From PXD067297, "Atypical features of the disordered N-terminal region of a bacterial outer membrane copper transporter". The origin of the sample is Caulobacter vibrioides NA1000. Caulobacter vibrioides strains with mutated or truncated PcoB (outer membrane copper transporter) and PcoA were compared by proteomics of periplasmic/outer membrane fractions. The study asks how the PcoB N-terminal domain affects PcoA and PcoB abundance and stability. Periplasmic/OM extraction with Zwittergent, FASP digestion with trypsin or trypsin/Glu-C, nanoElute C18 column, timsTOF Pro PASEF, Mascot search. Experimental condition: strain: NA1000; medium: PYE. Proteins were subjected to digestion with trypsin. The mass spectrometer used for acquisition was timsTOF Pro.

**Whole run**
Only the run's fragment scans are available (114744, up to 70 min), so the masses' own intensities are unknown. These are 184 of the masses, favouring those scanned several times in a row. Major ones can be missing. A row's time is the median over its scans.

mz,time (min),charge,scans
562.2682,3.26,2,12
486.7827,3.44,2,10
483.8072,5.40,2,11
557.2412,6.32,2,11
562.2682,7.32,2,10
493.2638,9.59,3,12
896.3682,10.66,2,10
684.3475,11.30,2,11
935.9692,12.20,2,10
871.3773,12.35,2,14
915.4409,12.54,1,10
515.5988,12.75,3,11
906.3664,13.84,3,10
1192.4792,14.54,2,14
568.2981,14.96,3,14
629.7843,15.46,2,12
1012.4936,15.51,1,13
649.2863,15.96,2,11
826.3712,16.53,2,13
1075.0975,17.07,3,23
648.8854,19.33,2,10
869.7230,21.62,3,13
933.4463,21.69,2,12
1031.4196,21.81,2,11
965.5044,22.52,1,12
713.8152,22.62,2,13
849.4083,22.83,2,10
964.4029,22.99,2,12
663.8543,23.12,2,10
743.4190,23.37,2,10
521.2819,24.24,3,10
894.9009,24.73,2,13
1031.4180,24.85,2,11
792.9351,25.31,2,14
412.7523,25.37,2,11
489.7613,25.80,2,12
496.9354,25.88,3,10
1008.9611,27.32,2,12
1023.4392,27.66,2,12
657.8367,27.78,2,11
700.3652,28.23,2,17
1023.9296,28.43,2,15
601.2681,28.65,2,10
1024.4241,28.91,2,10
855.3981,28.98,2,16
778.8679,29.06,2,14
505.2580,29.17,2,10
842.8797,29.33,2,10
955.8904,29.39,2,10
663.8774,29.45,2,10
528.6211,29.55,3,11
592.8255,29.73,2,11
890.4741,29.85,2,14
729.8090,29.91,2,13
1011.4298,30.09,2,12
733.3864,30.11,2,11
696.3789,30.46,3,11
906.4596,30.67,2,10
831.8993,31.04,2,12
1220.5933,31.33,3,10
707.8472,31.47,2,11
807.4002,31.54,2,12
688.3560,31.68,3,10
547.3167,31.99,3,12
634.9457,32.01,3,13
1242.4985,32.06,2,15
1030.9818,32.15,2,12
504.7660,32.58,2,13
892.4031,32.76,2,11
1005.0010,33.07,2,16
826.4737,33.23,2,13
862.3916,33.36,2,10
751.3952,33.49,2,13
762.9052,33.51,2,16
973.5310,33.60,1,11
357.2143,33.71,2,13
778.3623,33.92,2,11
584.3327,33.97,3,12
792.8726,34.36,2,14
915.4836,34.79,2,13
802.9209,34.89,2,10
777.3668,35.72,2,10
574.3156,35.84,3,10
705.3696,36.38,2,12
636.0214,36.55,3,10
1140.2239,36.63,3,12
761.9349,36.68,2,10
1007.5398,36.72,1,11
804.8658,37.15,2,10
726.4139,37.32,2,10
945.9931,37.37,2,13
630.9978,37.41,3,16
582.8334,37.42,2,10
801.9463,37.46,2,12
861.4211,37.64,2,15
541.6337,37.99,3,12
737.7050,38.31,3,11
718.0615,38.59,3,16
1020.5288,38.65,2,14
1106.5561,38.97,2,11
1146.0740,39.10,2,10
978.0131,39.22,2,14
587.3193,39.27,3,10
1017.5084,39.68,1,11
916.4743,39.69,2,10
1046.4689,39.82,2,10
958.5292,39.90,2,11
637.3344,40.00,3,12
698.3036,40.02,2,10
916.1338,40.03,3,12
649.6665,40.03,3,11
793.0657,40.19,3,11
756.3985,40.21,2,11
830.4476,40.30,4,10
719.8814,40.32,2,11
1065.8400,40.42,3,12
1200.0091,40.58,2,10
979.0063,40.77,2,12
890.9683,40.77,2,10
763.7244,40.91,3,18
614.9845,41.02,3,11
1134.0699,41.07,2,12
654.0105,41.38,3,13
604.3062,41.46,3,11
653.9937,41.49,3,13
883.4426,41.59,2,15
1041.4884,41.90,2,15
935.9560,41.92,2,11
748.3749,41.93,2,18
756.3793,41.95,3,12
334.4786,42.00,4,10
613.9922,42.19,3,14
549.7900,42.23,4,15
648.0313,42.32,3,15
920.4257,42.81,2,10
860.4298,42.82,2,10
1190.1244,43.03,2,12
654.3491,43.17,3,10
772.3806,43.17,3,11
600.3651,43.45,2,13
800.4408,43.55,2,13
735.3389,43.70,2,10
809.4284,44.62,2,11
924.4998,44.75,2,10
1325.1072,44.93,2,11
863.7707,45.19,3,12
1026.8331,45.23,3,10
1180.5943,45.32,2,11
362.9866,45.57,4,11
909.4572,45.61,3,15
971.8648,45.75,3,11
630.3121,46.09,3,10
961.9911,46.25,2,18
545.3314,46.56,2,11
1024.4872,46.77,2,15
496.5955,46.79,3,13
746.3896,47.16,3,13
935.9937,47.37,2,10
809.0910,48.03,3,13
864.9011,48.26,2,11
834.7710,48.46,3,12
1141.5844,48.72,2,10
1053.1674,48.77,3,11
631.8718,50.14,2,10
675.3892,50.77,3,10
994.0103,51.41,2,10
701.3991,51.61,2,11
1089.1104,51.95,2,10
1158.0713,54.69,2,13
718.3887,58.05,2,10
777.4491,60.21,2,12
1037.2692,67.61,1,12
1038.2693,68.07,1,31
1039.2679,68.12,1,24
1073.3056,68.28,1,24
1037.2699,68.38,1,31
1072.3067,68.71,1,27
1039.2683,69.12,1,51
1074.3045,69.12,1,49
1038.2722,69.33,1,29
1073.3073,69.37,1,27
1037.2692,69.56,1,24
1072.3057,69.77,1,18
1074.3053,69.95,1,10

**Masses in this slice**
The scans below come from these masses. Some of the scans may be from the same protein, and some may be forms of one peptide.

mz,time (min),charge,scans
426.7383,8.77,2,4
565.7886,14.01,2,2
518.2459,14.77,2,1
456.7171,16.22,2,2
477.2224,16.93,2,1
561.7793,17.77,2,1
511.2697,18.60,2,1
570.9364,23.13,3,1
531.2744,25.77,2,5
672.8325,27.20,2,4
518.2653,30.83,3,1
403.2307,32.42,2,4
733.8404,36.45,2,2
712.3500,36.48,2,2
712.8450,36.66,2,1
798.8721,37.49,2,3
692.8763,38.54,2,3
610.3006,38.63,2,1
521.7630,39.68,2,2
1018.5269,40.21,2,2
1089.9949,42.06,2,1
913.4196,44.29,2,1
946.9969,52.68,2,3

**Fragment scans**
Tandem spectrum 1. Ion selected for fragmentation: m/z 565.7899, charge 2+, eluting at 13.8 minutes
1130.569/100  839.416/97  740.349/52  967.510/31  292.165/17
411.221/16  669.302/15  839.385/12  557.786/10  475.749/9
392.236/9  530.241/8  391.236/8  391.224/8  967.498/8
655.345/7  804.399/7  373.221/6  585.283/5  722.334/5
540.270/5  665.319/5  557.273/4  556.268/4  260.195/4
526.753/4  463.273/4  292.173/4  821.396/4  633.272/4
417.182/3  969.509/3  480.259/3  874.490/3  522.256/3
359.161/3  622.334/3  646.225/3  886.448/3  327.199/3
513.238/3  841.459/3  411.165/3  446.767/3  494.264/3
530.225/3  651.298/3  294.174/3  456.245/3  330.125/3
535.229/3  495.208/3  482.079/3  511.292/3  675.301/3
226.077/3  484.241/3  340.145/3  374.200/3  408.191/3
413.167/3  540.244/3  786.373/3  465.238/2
Peptide: YKVAEETYK 99%
From: Aminopeptidase N (CCNA_03680, A0A0H3CCT8)
Fragment matches: [(292.165, "b2"), (373.221, "b3-H2O"), (391.236, "b3"), (411.221, "y3"), (475.749, "y8-NH3++"), (522.256, "y4-H2O"), (540.270, "y4"), (557.273, "p-NH3++"), (651.298, "y5-H2O"), (669.302, "y5"), (722.334, "y6-H2O"), (740.349, "y6"), (821.396, "b7"), (839.416, "y7"), (967.510, "y8"), (1130.569, "p")]

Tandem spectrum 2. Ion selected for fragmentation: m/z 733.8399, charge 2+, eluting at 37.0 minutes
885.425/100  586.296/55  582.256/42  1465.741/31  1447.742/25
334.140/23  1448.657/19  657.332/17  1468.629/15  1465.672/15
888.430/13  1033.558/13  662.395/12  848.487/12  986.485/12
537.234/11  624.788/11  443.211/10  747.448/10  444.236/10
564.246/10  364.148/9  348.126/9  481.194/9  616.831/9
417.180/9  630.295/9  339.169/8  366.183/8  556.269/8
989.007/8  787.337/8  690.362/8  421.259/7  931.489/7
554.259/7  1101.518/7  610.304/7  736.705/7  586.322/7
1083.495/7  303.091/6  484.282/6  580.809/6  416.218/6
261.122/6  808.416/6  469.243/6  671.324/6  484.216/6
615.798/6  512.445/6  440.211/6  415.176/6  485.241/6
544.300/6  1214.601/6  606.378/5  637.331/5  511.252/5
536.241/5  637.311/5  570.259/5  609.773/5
Peptide: FAFDTPMAPGEQR 99%
From: Aminopeptidase N (CCNA_03680, A0A0H3CCT8)
Fragment matches: [(334.140, "internal-AFD"), (364.148, "internal-FDT"), (366.183, "b3"), (443.211, "y8++"), (554.259, "a5"), (564.246, "b5-H2O"), (582.256, "b5"), (586.296, "y5"), (624.788, "y11++"), (657.332, "y6"), (885.425, "y8"), (986.485, "y9"), (1083.495, "y10-H2O")]

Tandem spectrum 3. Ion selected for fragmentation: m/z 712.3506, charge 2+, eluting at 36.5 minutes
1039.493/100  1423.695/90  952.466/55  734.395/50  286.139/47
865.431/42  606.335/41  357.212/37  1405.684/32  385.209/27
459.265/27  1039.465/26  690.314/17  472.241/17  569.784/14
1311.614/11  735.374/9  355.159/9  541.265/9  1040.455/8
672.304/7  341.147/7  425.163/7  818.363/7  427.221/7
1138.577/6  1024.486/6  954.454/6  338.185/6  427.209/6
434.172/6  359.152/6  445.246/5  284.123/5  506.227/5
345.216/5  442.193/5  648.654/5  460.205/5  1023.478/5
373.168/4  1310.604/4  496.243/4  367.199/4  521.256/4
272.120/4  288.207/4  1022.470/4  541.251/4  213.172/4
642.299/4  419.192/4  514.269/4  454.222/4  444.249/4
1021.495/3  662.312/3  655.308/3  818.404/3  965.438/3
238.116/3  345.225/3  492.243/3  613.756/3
Peptide: LGDVSSMQFNGLR 99%
From: Aminopeptidase N (CCNA_03680, A0A0H3CCT8)
Fragment matches: [(286.139, "b3"), (288.207, "y2"), (345.225, "y3"), (357.212, "a4"), (367.199, "b4-H2O"), (385.209, "b4"), (434.172, "internal-SSMQ"), (454.222, "b5-H2O"), (459.265, "y4"), (472.241, "b5"), (541.265, "b6-H2O"), (569.784, "y10++"), (606.335, "y5"), (672.304, "b7-H2O"), (690.314, "b7"), (734.395, "y6"), (818.363, "b8"), (865.431, "y7"), (952.466, "y8"), (965.438, "b9"), (1021.495, "y9-H2O"), (1022.470, "y9-NH3"), (1023.478, "y9-NH3 isotope"), (1039.493, "y9"), (1138.577, "y10"), (1310.604, "y12"), (1423.695, "p")]

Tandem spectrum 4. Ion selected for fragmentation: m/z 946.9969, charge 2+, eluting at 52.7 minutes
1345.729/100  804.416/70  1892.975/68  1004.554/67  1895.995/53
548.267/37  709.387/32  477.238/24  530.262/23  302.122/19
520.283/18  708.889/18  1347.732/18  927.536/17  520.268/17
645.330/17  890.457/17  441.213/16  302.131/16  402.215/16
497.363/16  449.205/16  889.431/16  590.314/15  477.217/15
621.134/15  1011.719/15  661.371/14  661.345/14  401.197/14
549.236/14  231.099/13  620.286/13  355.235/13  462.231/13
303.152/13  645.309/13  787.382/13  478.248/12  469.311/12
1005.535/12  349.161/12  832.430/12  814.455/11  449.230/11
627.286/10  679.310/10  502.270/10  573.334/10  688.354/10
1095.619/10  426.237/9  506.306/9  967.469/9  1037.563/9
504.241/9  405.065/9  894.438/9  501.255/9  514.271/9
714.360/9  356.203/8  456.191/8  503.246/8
Peptide: FVTEAPIMPFVSIQSAR 90%
From: Aminopeptidase N (CCNA_03680, A0A0H3CCT8)
Fragment matches: [(477.238, "b4"), (530.262, "b5-H2O"), (548.267, "b5"), (645.330, "b6"), (661.371, "y6"), (708.889, "y13++"), (889.431, "b8"), (890.457, "y8-NH3"), (1004.554, "y9"), (1345.729, "y12")]

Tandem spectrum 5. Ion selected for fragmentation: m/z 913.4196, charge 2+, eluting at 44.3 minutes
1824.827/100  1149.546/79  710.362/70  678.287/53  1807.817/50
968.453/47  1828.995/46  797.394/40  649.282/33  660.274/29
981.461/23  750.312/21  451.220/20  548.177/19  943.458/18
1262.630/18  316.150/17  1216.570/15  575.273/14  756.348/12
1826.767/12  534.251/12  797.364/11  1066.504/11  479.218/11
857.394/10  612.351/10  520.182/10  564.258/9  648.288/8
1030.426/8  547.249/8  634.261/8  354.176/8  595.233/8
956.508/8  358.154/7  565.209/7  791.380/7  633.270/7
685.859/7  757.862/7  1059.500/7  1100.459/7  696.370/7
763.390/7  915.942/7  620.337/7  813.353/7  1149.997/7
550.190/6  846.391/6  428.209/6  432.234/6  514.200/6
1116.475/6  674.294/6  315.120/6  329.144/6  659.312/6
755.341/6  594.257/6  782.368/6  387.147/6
Peptide: SLDYMGTNFSPYQFR 90%
From: Aminopeptidase N (CCNA_03680, A0A0H3CCT8)
Fragment matches: [(316.150, "b3"), (432.234, "y3-H2O"), (451.220, "a4"), (479.218, "b4"), (710.362, "y5"), (750.312, "b7-H2O"), (797.394, "y6"), (813.353, "y13++"), (1116.475, "b10"), (1216.570, "y10")]

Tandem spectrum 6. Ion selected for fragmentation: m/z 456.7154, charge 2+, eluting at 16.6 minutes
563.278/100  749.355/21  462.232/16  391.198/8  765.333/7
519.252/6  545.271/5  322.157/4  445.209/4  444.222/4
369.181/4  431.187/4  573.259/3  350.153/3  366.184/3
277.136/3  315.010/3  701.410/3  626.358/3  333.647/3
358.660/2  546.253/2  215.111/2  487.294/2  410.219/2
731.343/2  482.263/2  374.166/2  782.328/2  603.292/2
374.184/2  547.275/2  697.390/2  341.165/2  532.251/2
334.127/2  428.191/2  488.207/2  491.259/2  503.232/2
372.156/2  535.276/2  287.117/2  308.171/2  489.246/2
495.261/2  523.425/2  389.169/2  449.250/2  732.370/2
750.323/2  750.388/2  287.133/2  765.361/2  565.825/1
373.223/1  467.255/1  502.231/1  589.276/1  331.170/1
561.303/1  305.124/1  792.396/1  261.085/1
Peptide: YWTASER 99%
From: Aminopeptidase N (CCNA_03680, A0A0H3CCT8)
Fragment matches: [(287.133, "y2-NH3"), (322.157, "a2"), (350.153, "b2"), (366.184, "y6-H2O++"), (374.166, "y3-NH3"), (389.169, "internal-TASE"), (391.198, "y3"), (444.222, "y4-H2O"), (445.209, "y4-NH3"), (462.232, "y4"), (545.271, "y5-H2O"), (546.253, "y5-NH3"), (563.278, "y5"), (731.343, "y6-H2O"), (749.355, "y6")]

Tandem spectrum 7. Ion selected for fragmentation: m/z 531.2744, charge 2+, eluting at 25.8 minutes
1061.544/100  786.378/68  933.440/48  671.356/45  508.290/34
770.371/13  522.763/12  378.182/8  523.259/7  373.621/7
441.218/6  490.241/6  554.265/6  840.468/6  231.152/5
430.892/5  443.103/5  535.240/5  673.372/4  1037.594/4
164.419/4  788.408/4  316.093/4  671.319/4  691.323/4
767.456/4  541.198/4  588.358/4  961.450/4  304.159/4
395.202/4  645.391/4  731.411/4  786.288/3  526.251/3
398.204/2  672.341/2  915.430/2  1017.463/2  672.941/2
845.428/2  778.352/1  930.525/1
Peptide: KFDYLYGR 99%
From: Aminopeptidase N (CCNA_03680, A0A0H3CCT8)
Fragment matches: [(378.182, "y3-NH3"), (395.202, "y3"), (508.290, "y4"), (522.763, "p-NH3++"), (554.265, "b4"), (671.356, "y5"), (786.378, "y6"), (915.430, "y7-H2O"), (933.440, "y7"), (1061.544, "p")]

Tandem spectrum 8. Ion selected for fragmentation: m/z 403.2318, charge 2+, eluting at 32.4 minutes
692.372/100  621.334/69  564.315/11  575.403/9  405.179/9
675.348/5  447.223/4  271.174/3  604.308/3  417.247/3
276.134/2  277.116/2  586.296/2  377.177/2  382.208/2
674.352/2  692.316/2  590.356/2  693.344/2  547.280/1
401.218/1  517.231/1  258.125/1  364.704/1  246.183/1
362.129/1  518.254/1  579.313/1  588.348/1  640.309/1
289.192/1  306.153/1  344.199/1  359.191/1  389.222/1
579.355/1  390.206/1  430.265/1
Peptide: IAGFELR 99%
From: Aminopeptidase N (CCNA_03680, A0A0H3CCT8)
Fragment matches: [(271.174, "y2-NH3"), (276.134, "internal-AGF"), (277.116, "internal-FE"), (389.222, "b4"), (405.179, "internal-AGFE"), (417.247, "y3"), (447.223, "internal-GFEL"), (518.254, "b5"), (547.280, "y4-NH3"), (564.315, "y4"), (604.308, "y5-NH3"), (621.334, "y5"), (674.352, "y6-H2O"), (675.348, "y6-NH3"), (692.372, "y6")]

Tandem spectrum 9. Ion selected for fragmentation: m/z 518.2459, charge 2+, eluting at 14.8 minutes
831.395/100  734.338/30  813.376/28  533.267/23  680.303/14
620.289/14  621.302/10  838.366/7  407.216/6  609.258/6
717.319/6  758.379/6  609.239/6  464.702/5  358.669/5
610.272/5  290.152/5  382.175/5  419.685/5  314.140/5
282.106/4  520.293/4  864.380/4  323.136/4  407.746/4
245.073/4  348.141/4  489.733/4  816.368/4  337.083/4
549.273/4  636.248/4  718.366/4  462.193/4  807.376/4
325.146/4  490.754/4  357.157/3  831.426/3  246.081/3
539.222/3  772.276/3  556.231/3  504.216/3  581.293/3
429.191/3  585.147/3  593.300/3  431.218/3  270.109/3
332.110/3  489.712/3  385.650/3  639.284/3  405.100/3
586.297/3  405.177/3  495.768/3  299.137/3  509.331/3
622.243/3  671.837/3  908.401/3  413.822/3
Peptide: GFPNSGAETR 99%
From: Aminopeptidase N (CCNA_03680, A0A0H3CCT8)
Fragment matches: [(358.669, "y7-H2O++"), (489.733, "y9++"), (533.267, "y5"), (556.231, "internal-PNSGAE"), (620.289, "y6"), (717.319, "y7-NH3"), (734.338, "y7"), (813.376, "y8-H2O"), (831.395, "y8")]

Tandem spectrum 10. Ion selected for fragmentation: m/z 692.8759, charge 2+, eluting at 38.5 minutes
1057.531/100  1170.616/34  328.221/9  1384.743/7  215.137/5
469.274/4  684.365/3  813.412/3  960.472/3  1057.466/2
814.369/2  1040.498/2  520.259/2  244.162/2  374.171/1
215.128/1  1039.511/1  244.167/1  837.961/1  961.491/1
Peptide: TLLPFENTPQPK 99%
From: Aminopeptidase N (CCNA_03680, A0A0H3CCT8)
Fragment matches: [(215.137, "b2"), (244.167, "y2"), (328.221, "b3"), (374.171, "internal-PFE"), (469.274, "y4"), (520.259, "y9-H2O++"), (684.365, "y6"), (813.412, "y7"), (960.472, "y8"), (1039.511, "y9-H2O"), (1040.498, "y9-NH3"), (1057.531, "y9"), (1170.616, "y10"), (1384.743, "p")]

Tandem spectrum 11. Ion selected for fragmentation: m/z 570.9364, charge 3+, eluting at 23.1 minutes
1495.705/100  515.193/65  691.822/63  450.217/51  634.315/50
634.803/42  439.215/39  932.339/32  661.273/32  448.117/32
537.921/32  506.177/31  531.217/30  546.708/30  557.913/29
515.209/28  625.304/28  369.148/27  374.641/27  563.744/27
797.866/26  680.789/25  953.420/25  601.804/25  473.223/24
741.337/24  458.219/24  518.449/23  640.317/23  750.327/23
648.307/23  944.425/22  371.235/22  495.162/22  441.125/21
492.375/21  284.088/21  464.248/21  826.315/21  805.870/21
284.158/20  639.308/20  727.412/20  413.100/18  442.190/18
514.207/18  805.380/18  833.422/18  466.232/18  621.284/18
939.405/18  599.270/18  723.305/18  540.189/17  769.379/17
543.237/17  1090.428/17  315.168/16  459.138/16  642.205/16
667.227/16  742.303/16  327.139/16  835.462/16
Peptide: TNIDGEKWQAEYEK 90%
From: Aminopeptidase N (CCNA_03680, A0A0H3CCT8)
Fragment matches: [(315.168, "internal-GEK"), (439.215, "y3"), (621.284, "y5-H2O"), (625.304, "y10-H2O++"), (639.308, "y5"), (691.822, "y11++"), (741.337, "b7-NH3"), (750.327, "y6-NH3"), (805.380, "y13++"), (953.420, "y7"), (1495.705, "y12")]

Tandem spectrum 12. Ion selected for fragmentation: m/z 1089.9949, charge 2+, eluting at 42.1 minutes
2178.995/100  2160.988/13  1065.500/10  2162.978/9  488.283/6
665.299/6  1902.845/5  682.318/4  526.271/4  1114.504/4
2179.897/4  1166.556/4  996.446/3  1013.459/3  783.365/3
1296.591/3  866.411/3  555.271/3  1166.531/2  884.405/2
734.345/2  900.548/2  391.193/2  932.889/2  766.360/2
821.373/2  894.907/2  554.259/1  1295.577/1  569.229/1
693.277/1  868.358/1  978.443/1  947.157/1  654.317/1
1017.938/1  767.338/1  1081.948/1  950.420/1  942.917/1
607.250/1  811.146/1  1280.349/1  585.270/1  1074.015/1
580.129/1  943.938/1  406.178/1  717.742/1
Peptide: LYNYGATTETPFSDMNGLGK 90%
From: Aminopeptidase N (CCNA_03680, A0A0H3CCT8)
Fragment matches: [(391.193, "b3"), (488.283, "y5"), (554.259, "b4"), (665.299, "b6-NH3"), (682.318, "b6"), (734.345, "y7"), (783.365, "b7"), (821.373, "y8"), (866.411, "b8-H2O"), (884.405, "b8"), (894.907, "y17++"), (942.917, "y18-H2O++"), (996.446, "b9-NH3"), (1013.459, "b9"), (1065.500, "y10"), (1114.504, "b10"), (1166.556, "y11"), (1295.577, "y12"), (1902.845, "y18"), (2178.995, "p")]

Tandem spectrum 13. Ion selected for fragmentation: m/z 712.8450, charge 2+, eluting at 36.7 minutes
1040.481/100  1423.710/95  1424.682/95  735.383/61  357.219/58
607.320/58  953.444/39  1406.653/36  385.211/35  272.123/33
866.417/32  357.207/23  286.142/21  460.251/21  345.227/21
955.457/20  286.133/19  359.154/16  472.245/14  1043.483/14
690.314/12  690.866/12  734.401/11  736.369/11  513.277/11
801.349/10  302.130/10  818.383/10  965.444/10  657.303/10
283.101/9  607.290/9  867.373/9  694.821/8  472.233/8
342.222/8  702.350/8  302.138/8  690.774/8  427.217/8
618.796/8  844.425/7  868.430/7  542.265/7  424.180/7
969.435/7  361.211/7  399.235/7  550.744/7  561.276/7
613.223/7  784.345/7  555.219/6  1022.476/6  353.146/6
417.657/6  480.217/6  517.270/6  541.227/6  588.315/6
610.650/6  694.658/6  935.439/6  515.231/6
Compared with scan 3, this peptide measures about 0.99 Da heavier. The peaks in common include scan 3's b3, b4, b5, b7, b9 and y3. Shifted by that mass: that scan's y4 to 460.251, y5 to 607.320, y6 to 735.383, y7 to 866.417, y8 to 953.444.
Peptide: LGDVSSMQFN[Deamidated]GLR 99%
From: Aminopeptidase N (CCNA_03680, A0A0H3CCT8)
Fragment matches: [(286.142, "b3"), (302.138, "internal-DVS"), (345.227, "y3"), (385.211, "b4"), (460.251, "y4"), (472.245, "b5"), (561.276, "y10-H2O++"), (607.320, "y5"), (618.796, "y11-H2O++"), (690.314, "b7"), (735.383, "y6"), (801.349, "b8-NH3"), (818.383, "b8"), (866.417, "y7"), (935.439, "y8-H2O"), (953.444, "y8"), (965.444, "b9"), (1022.476, "y9-H2O"), (1040.481, "y9"), (1424.682, "p")]

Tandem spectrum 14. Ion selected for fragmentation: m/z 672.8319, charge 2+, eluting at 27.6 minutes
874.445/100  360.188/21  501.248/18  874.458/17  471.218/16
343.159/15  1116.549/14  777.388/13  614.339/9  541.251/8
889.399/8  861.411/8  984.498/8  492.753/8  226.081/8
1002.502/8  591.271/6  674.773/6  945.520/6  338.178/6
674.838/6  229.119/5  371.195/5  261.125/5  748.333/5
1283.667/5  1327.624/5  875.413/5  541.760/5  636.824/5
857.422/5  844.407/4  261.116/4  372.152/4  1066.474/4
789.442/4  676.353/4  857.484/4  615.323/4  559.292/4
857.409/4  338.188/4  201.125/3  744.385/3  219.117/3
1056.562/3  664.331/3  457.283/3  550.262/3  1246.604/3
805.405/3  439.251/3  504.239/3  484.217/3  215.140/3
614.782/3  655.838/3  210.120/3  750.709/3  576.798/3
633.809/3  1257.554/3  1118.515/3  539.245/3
Peptide: VENQPYIYYR 99%
From: Aminopeptidase N (CCNA_03680, A0A0H3CCT8)
Fragment matches: [(201.125, "a2"), (229.119, "b2"), (261.125, "internal-PY"), (338.178, "y2"), (343.159, "b3"), (372.152, "internal-ENQ"), (471.218, "b4"), (484.217, "y3-NH3"), (501.248, "y3"), (550.262, "b5-H2O"), (614.339, "y4"), (614.782, "y9-NH3++"), (664.331, "p-NH3++"), (777.388, "y5"), (844.407, "b7"), (857.422, "y6-NH3"), (874.445, "y6"), (1002.502, "y7"), (1116.549, "y8")]

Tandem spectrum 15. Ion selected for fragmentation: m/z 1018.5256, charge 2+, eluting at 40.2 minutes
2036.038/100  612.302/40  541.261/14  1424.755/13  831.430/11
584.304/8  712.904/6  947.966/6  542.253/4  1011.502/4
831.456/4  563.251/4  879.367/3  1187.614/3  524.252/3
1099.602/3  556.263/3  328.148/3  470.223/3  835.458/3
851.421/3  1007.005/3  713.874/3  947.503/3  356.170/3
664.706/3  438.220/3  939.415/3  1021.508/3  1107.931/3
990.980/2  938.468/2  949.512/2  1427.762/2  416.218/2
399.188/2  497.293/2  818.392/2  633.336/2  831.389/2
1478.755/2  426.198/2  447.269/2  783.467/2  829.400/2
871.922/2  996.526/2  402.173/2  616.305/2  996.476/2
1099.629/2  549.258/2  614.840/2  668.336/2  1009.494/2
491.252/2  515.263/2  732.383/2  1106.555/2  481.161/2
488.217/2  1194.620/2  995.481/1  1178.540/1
Peptide: AAPTEAAPAASGPLPTPVFDR 90%
From: Aminopeptidase N (CCNA_03680, A0A0H3CCT8)
Fragment matches: [(328.148, "internal-PTE"), (399.188, "internal-APTE"), (470.223, "b5"), (541.261, "b6"), (584.304, "y11-H2O++"), (612.302, "b7"), (616.305, "y5-NH3"), (633.336, "y5"), (831.430, "y7"), (851.421, "b10"), (938.468, "b11"), (947.503, "y19++"), (995.481, "b12"), (1187.614, "b14-H2O"), (1424.755, "y14"), (1478.755, "y15-NH3"), (2036.038, "p")]

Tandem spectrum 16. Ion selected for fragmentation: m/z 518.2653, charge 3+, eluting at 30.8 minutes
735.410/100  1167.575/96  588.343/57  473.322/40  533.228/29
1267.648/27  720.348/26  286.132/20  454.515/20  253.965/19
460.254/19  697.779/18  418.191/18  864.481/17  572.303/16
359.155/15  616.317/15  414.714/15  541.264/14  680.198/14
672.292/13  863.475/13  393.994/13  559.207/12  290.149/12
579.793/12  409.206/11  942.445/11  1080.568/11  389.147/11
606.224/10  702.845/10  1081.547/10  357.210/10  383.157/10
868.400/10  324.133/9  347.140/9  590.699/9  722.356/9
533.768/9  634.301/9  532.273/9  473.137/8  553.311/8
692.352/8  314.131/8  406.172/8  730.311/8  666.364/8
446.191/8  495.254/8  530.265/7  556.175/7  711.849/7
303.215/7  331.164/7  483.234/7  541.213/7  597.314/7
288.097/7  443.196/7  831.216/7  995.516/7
Compared with scan 13, this peptide measures about 128.10 Da heavier. Shifted by that mass: that scan's y3 to 473.322 (y4 here), y4 to 588.343 (y5 here), y5 to 735.410 (y6 here), y6 to 863.475 (y7 here), y8 to 1081.547 (y9 here).
Peptide: LGDVSSMQFN[Deamidated]GLRK 99%
From: Aminopeptidase N (CCNA_03680, A0A0H3CCT8)
Fragment matches: [(303.215, "y2"), (347.140, "internal-SMQ"), (359.155, "internal-GDVS"), (473.322, "y4"), (532.273, "y9-H2O++"), (541.264, "b6-H2O"), (588.343, "y5"), (672.292, "b7-H2O"), (711.849, "y13-NH3++"), (720.348, "y13++"), (735.410, "y6"), (863.475, "y7"), (1081.547, "y9"), (1267.648, "y11")]

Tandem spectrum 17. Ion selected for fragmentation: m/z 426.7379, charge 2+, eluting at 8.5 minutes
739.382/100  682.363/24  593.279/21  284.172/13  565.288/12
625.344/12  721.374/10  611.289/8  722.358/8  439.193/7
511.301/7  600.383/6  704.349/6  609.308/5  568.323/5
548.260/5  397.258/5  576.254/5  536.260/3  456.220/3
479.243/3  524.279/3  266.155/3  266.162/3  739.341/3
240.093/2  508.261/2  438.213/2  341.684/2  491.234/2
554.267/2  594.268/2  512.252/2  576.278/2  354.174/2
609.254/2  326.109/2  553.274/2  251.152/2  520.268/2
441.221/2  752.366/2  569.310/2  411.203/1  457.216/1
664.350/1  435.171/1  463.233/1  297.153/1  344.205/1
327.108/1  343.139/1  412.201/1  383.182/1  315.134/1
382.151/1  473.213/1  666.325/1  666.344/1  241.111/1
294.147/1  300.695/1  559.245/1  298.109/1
Peptide: IGGGGNIHK 99%
From: Aminopeptidase N (CCNA_03680, A0A0H3CCT8)
Fragment matches: [(251.152, "internal-IH"), (266.162, "y2-H2O"), (284.172, "y2"), (341.684, "y7++"), (397.258, "y3"), (438.213, "b6-H2O"), (439.193, "b6-NH3"), (456.220, "b6"), (511.301, "y4"), (568.323, "y5"), (569.310, "b7"), (625.344, "y6"), (682.363, "y7"), (722.358, "y8-NH3"), (739.382, "y8")]

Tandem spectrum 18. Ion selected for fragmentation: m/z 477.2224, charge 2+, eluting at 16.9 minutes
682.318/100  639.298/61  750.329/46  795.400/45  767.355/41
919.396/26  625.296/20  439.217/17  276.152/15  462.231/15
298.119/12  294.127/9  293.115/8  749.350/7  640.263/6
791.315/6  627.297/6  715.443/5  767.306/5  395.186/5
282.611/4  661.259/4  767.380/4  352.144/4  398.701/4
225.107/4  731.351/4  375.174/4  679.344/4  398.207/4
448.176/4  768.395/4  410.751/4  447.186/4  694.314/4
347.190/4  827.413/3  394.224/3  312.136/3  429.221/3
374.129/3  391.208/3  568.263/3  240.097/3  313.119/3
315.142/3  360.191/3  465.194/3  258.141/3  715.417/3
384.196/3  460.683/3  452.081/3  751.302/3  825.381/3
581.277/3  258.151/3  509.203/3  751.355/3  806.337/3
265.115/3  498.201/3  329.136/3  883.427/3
Peptide: WQAEYEK 99%
From: Aminopeptidase N (CCNA_03680, A0A0H3CCT8)
Fragment matches: [(258.141, "y2-H2O"), (276.152, "y2"), (298.119, "b2-NH3"), (315.142, "b2"), (375.174, "y6-H2O++"), (439.217, "y3"), (498.201, "b4-NH3"), (568.263, "y4"), (639.298, "y5"), (661.259, "b5-NH3"), (749.350, "y6-H2O"), (750.329, "y6-NH3"), (767.355, "y6")]
Another precursor seems to contribute: ASLGYDATR [z=2] - y4 462.231, y5 625.296, y6 682.318, y7 795.400

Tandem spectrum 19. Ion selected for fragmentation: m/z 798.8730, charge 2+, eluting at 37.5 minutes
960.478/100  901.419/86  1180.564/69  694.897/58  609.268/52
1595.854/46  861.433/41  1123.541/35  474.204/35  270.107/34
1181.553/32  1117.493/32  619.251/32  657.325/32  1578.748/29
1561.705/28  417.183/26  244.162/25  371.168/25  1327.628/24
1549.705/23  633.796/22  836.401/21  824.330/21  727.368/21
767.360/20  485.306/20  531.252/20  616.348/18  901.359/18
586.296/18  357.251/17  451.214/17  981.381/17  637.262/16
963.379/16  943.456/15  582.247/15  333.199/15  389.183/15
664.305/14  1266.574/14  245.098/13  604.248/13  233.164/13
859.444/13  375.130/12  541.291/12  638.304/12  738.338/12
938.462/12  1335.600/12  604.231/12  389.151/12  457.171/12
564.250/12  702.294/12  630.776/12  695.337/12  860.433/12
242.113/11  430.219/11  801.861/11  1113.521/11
Peptide: IFAFDTPM[Oxidation]APGEQR isolated at M+1 55%
From: Aminopeptidase N (CCNA_03680, A0A0H3CCT8), if the peptide is right
Fragment matches: [(233.164, "a2"), (451.214, "y8++"), (586.296, "y5"), (657.325, "y6"), (695.337, "b6"), (901.419, "y8"), (938.462, "y9-CH4SO"), (1117.493, "y10"), (1335.600, "y12")]

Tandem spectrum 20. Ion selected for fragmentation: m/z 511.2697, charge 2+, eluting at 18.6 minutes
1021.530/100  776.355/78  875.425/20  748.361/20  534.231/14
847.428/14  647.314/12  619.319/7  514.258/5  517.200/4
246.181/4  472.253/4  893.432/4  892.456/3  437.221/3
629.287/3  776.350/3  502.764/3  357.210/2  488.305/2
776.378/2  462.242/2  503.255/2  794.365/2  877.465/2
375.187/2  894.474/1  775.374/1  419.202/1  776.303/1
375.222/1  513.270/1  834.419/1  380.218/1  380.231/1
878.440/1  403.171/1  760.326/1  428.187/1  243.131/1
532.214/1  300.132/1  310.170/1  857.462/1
Peptide: FDRDLEVK 99%
From: Aminopeptidase N (CCNA_03680, A0A0H3CCT8)
Fragment matches: [(243.131, "internal-LE"), (246.181, "y2"), (357.210, "y3-H2O"), (375.222, "y3"), (380.218, "y6++"), (419.202, "b3"), (488.305, "y4"), (514.258, "internal-RDLE"), (517.200, "b4-NH3"), (534.231, "b4"), (619.319, "a5"), (647.314, "b5"), (748.361, "a6"), (776.355, "b6"), (847.428, "a7"), (875.425, "b7"), (1021.530, "p")]

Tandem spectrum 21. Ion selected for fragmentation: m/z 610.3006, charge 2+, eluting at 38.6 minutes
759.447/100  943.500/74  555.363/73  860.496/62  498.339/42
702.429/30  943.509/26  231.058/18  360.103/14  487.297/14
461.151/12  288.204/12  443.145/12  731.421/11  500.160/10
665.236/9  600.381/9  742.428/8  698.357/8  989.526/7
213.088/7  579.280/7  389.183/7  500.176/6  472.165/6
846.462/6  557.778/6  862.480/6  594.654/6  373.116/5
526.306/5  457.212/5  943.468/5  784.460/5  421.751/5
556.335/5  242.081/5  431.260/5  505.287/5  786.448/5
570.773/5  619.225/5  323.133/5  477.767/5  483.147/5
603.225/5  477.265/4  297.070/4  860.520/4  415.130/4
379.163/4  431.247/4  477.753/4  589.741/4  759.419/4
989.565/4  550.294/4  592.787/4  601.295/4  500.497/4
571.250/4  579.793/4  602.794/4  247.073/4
Peptide: DDETGFGPILR 99%
From: Aminopeptidase N (CCNA_03680, A0A0H3CCT8)
Fragment matches: [(231.058, "b2"), (288.204, "y2"), (360.103, "b3"), (421.751, "y8-H2O++"), (443.145, "b4-H2O"), (461.151, "b4"), (498.339, "y4"), (500.160, "b5-H2O"), (555.363, "y5"), (601.295, "p-H2O++"), (665.236, "b6"), (702.429, "y6"), (742.428, "y7-NH3"), (759.447, "y7"), (860.496, "y8"), (989.526, "y9")]
Another precursor seems to contribute: FQPDMLQIAR [z=2] - y4 487.297, y5 600.381, y6 731.421, y8 943.500

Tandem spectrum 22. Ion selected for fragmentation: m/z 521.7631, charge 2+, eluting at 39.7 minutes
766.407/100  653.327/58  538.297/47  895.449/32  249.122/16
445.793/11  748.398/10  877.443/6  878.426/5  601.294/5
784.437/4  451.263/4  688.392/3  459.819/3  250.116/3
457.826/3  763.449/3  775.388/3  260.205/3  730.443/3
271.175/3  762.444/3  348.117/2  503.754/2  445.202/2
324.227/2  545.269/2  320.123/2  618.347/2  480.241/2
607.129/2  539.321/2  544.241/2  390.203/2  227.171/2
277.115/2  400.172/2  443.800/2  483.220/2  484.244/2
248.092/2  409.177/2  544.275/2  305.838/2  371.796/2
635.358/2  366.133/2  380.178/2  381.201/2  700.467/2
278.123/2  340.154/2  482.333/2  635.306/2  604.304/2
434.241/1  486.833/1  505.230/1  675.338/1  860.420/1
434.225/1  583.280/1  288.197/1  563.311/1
Peptide: FELDSYLR 99%
From: Aminopeptidase N (CCNA_03680, A0A0H3CCT8)
Fragment matches: [(249.122, "a2"), (271.175, "y2-NH3"), (277.115, "b2"), (390.203, "b3"), (434.241, "y3-NH3"), (451.263, "y3"), (505.230, "b4"), (538.297, "y4"), (635.306, "y5-H2O"), (653.327, "y5"), (748.398, "y6-H2O"), (766.407, "y6"), (877.443, "y7-H2O"), (878.426, "y7-NH3"), (895.449, "y7")]

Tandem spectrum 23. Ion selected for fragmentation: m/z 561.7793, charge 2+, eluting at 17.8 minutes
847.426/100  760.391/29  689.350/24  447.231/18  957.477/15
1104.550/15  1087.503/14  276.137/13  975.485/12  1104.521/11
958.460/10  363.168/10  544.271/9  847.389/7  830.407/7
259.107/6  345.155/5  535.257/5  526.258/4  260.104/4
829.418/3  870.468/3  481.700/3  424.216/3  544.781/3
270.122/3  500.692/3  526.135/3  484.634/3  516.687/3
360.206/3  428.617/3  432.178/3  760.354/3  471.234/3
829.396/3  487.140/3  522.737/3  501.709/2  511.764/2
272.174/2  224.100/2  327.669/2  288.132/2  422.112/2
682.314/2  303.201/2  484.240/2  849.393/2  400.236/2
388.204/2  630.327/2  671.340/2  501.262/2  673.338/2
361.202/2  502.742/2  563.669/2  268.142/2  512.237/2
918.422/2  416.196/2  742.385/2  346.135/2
Peptide: FQSAELSGQR 99%
From: Aminopeptidase N (CCNA_03680, A0A0H3CCT8)
Fragment matches: [(259.107, "b2-NH3"), (276.137, "b2"), (345.155, "b3-H2O"), (346.135, "b3-NH3"), (360.206, "y3"), (363.168, "b3"), (416.196, "b4-H2O"), (424.216, "y8++"), (447.231, "y4"), (671.340, "y6-H2O"), (689.350, "y6"), (742.385, "y7-H2O"), (760.391, "y7"), (829.418, "y8-H2O"), (830.407, "y8-NH3"), (847.426, "y8"), (957.477, "y9-H2O"), (958.460, "y9-NH3"), (975.485, "y9")]

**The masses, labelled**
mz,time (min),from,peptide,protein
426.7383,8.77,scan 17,IGGGGNIHK,Aminopeptidase N (A0A0H3CCT8)
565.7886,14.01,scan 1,YKVAEETYK,Aminopeptidase N (A0A0H3CCT8)
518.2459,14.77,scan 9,GFPNSGAETR,Aminopeptidase N (A0A0H3CCT8)
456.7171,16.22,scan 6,YWTASER,Aminopeptidase N (A0A0H3CCT8)
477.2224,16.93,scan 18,WQAEYEK,Aminopeptidase N (A0A0H3CCT8)
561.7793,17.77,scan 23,FQSAELSGQR,Aminopeptidase N (A0A0H3CCT8)
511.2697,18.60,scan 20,FDRDLEVK,Aminopeptidase N (A0A0H3CCT8)
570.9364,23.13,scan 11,TNIDGEKWQAEYEK,Aminopeptidase N (A0A0H3CCT8)
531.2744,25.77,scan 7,KFDYLYGR,Aminopeptidase N (A0A0H3CCT8)
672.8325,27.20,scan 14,VENQPYIYYR,Aminopeptidase N (A0A0H3CCT8)
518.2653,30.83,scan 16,LGDVSSMQFN[Deamidated]GLRK,Aminopeptidase N (A0A0H3CCT8)
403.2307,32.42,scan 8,IAGFELR,Aminopeptidase N (A0A0H3CCT8)
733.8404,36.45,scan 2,FAFDTPMAPGEQR,Aminopeptidase N (A0A0H3CCT8)
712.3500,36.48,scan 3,LGDVSSMQFNGLR,Aminopeptidase N (A0A0H3CCT8)
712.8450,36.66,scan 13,LGDVSSMQFN[Deamidated]GLR,Aminopeptidase N (A0A0H3CCT8)
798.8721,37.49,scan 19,IFAFDTPM[Oxidation]APGEQR isolated at M+1 (uncertain),"Aminopeptidase N (A0A0H3CCT8), if the peptide is right"
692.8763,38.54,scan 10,TLLPFENTPQPK,Aminopeptidase N (A0A0H3CCT8)
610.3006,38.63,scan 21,DDETGFGPILR,Aminopeptidase N (A0A0H3CCT8)
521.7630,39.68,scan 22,FELDSYLR,Aminopeptidase N (A0A0H3CCT8)
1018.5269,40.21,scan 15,AAPTEAAPAASGPLPTPVFDR,Aminopeptidase N (A0A0H3CCT8)
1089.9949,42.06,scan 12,LYNYGATTETPFSDMNGLGK,Aminopeptidase N (A0A0H3CCT8)
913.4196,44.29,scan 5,SLDYMGTNFSPYQFR,Aminopeptidase N (A0A0H3CCT8)
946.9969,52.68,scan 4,FVTEAPIMPFVSIQSAR,Aminopeptidase N (A0A0H3CCT8)

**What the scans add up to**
- Scans 1, 2, 3, 4, 5, 6, 7, 8, 9, 10, 11, 12, 13, 14, 15, 16, 17, 18, 20, 21, 22 and 23: 21 peptides of Aminopeptidase N (CCNA_03680, A0A0H3CCT8). These scans cover residues 5-11, 41-49, 81-91, 97-104, 221-227, 262-271, 279-299, 499-518, 598-623, 663-670, 691-703, 715-724, 769-782, 821-846, 872-886, 984-991 and 1006-1015 of its 1195 residues. Scan 19 may belong here too.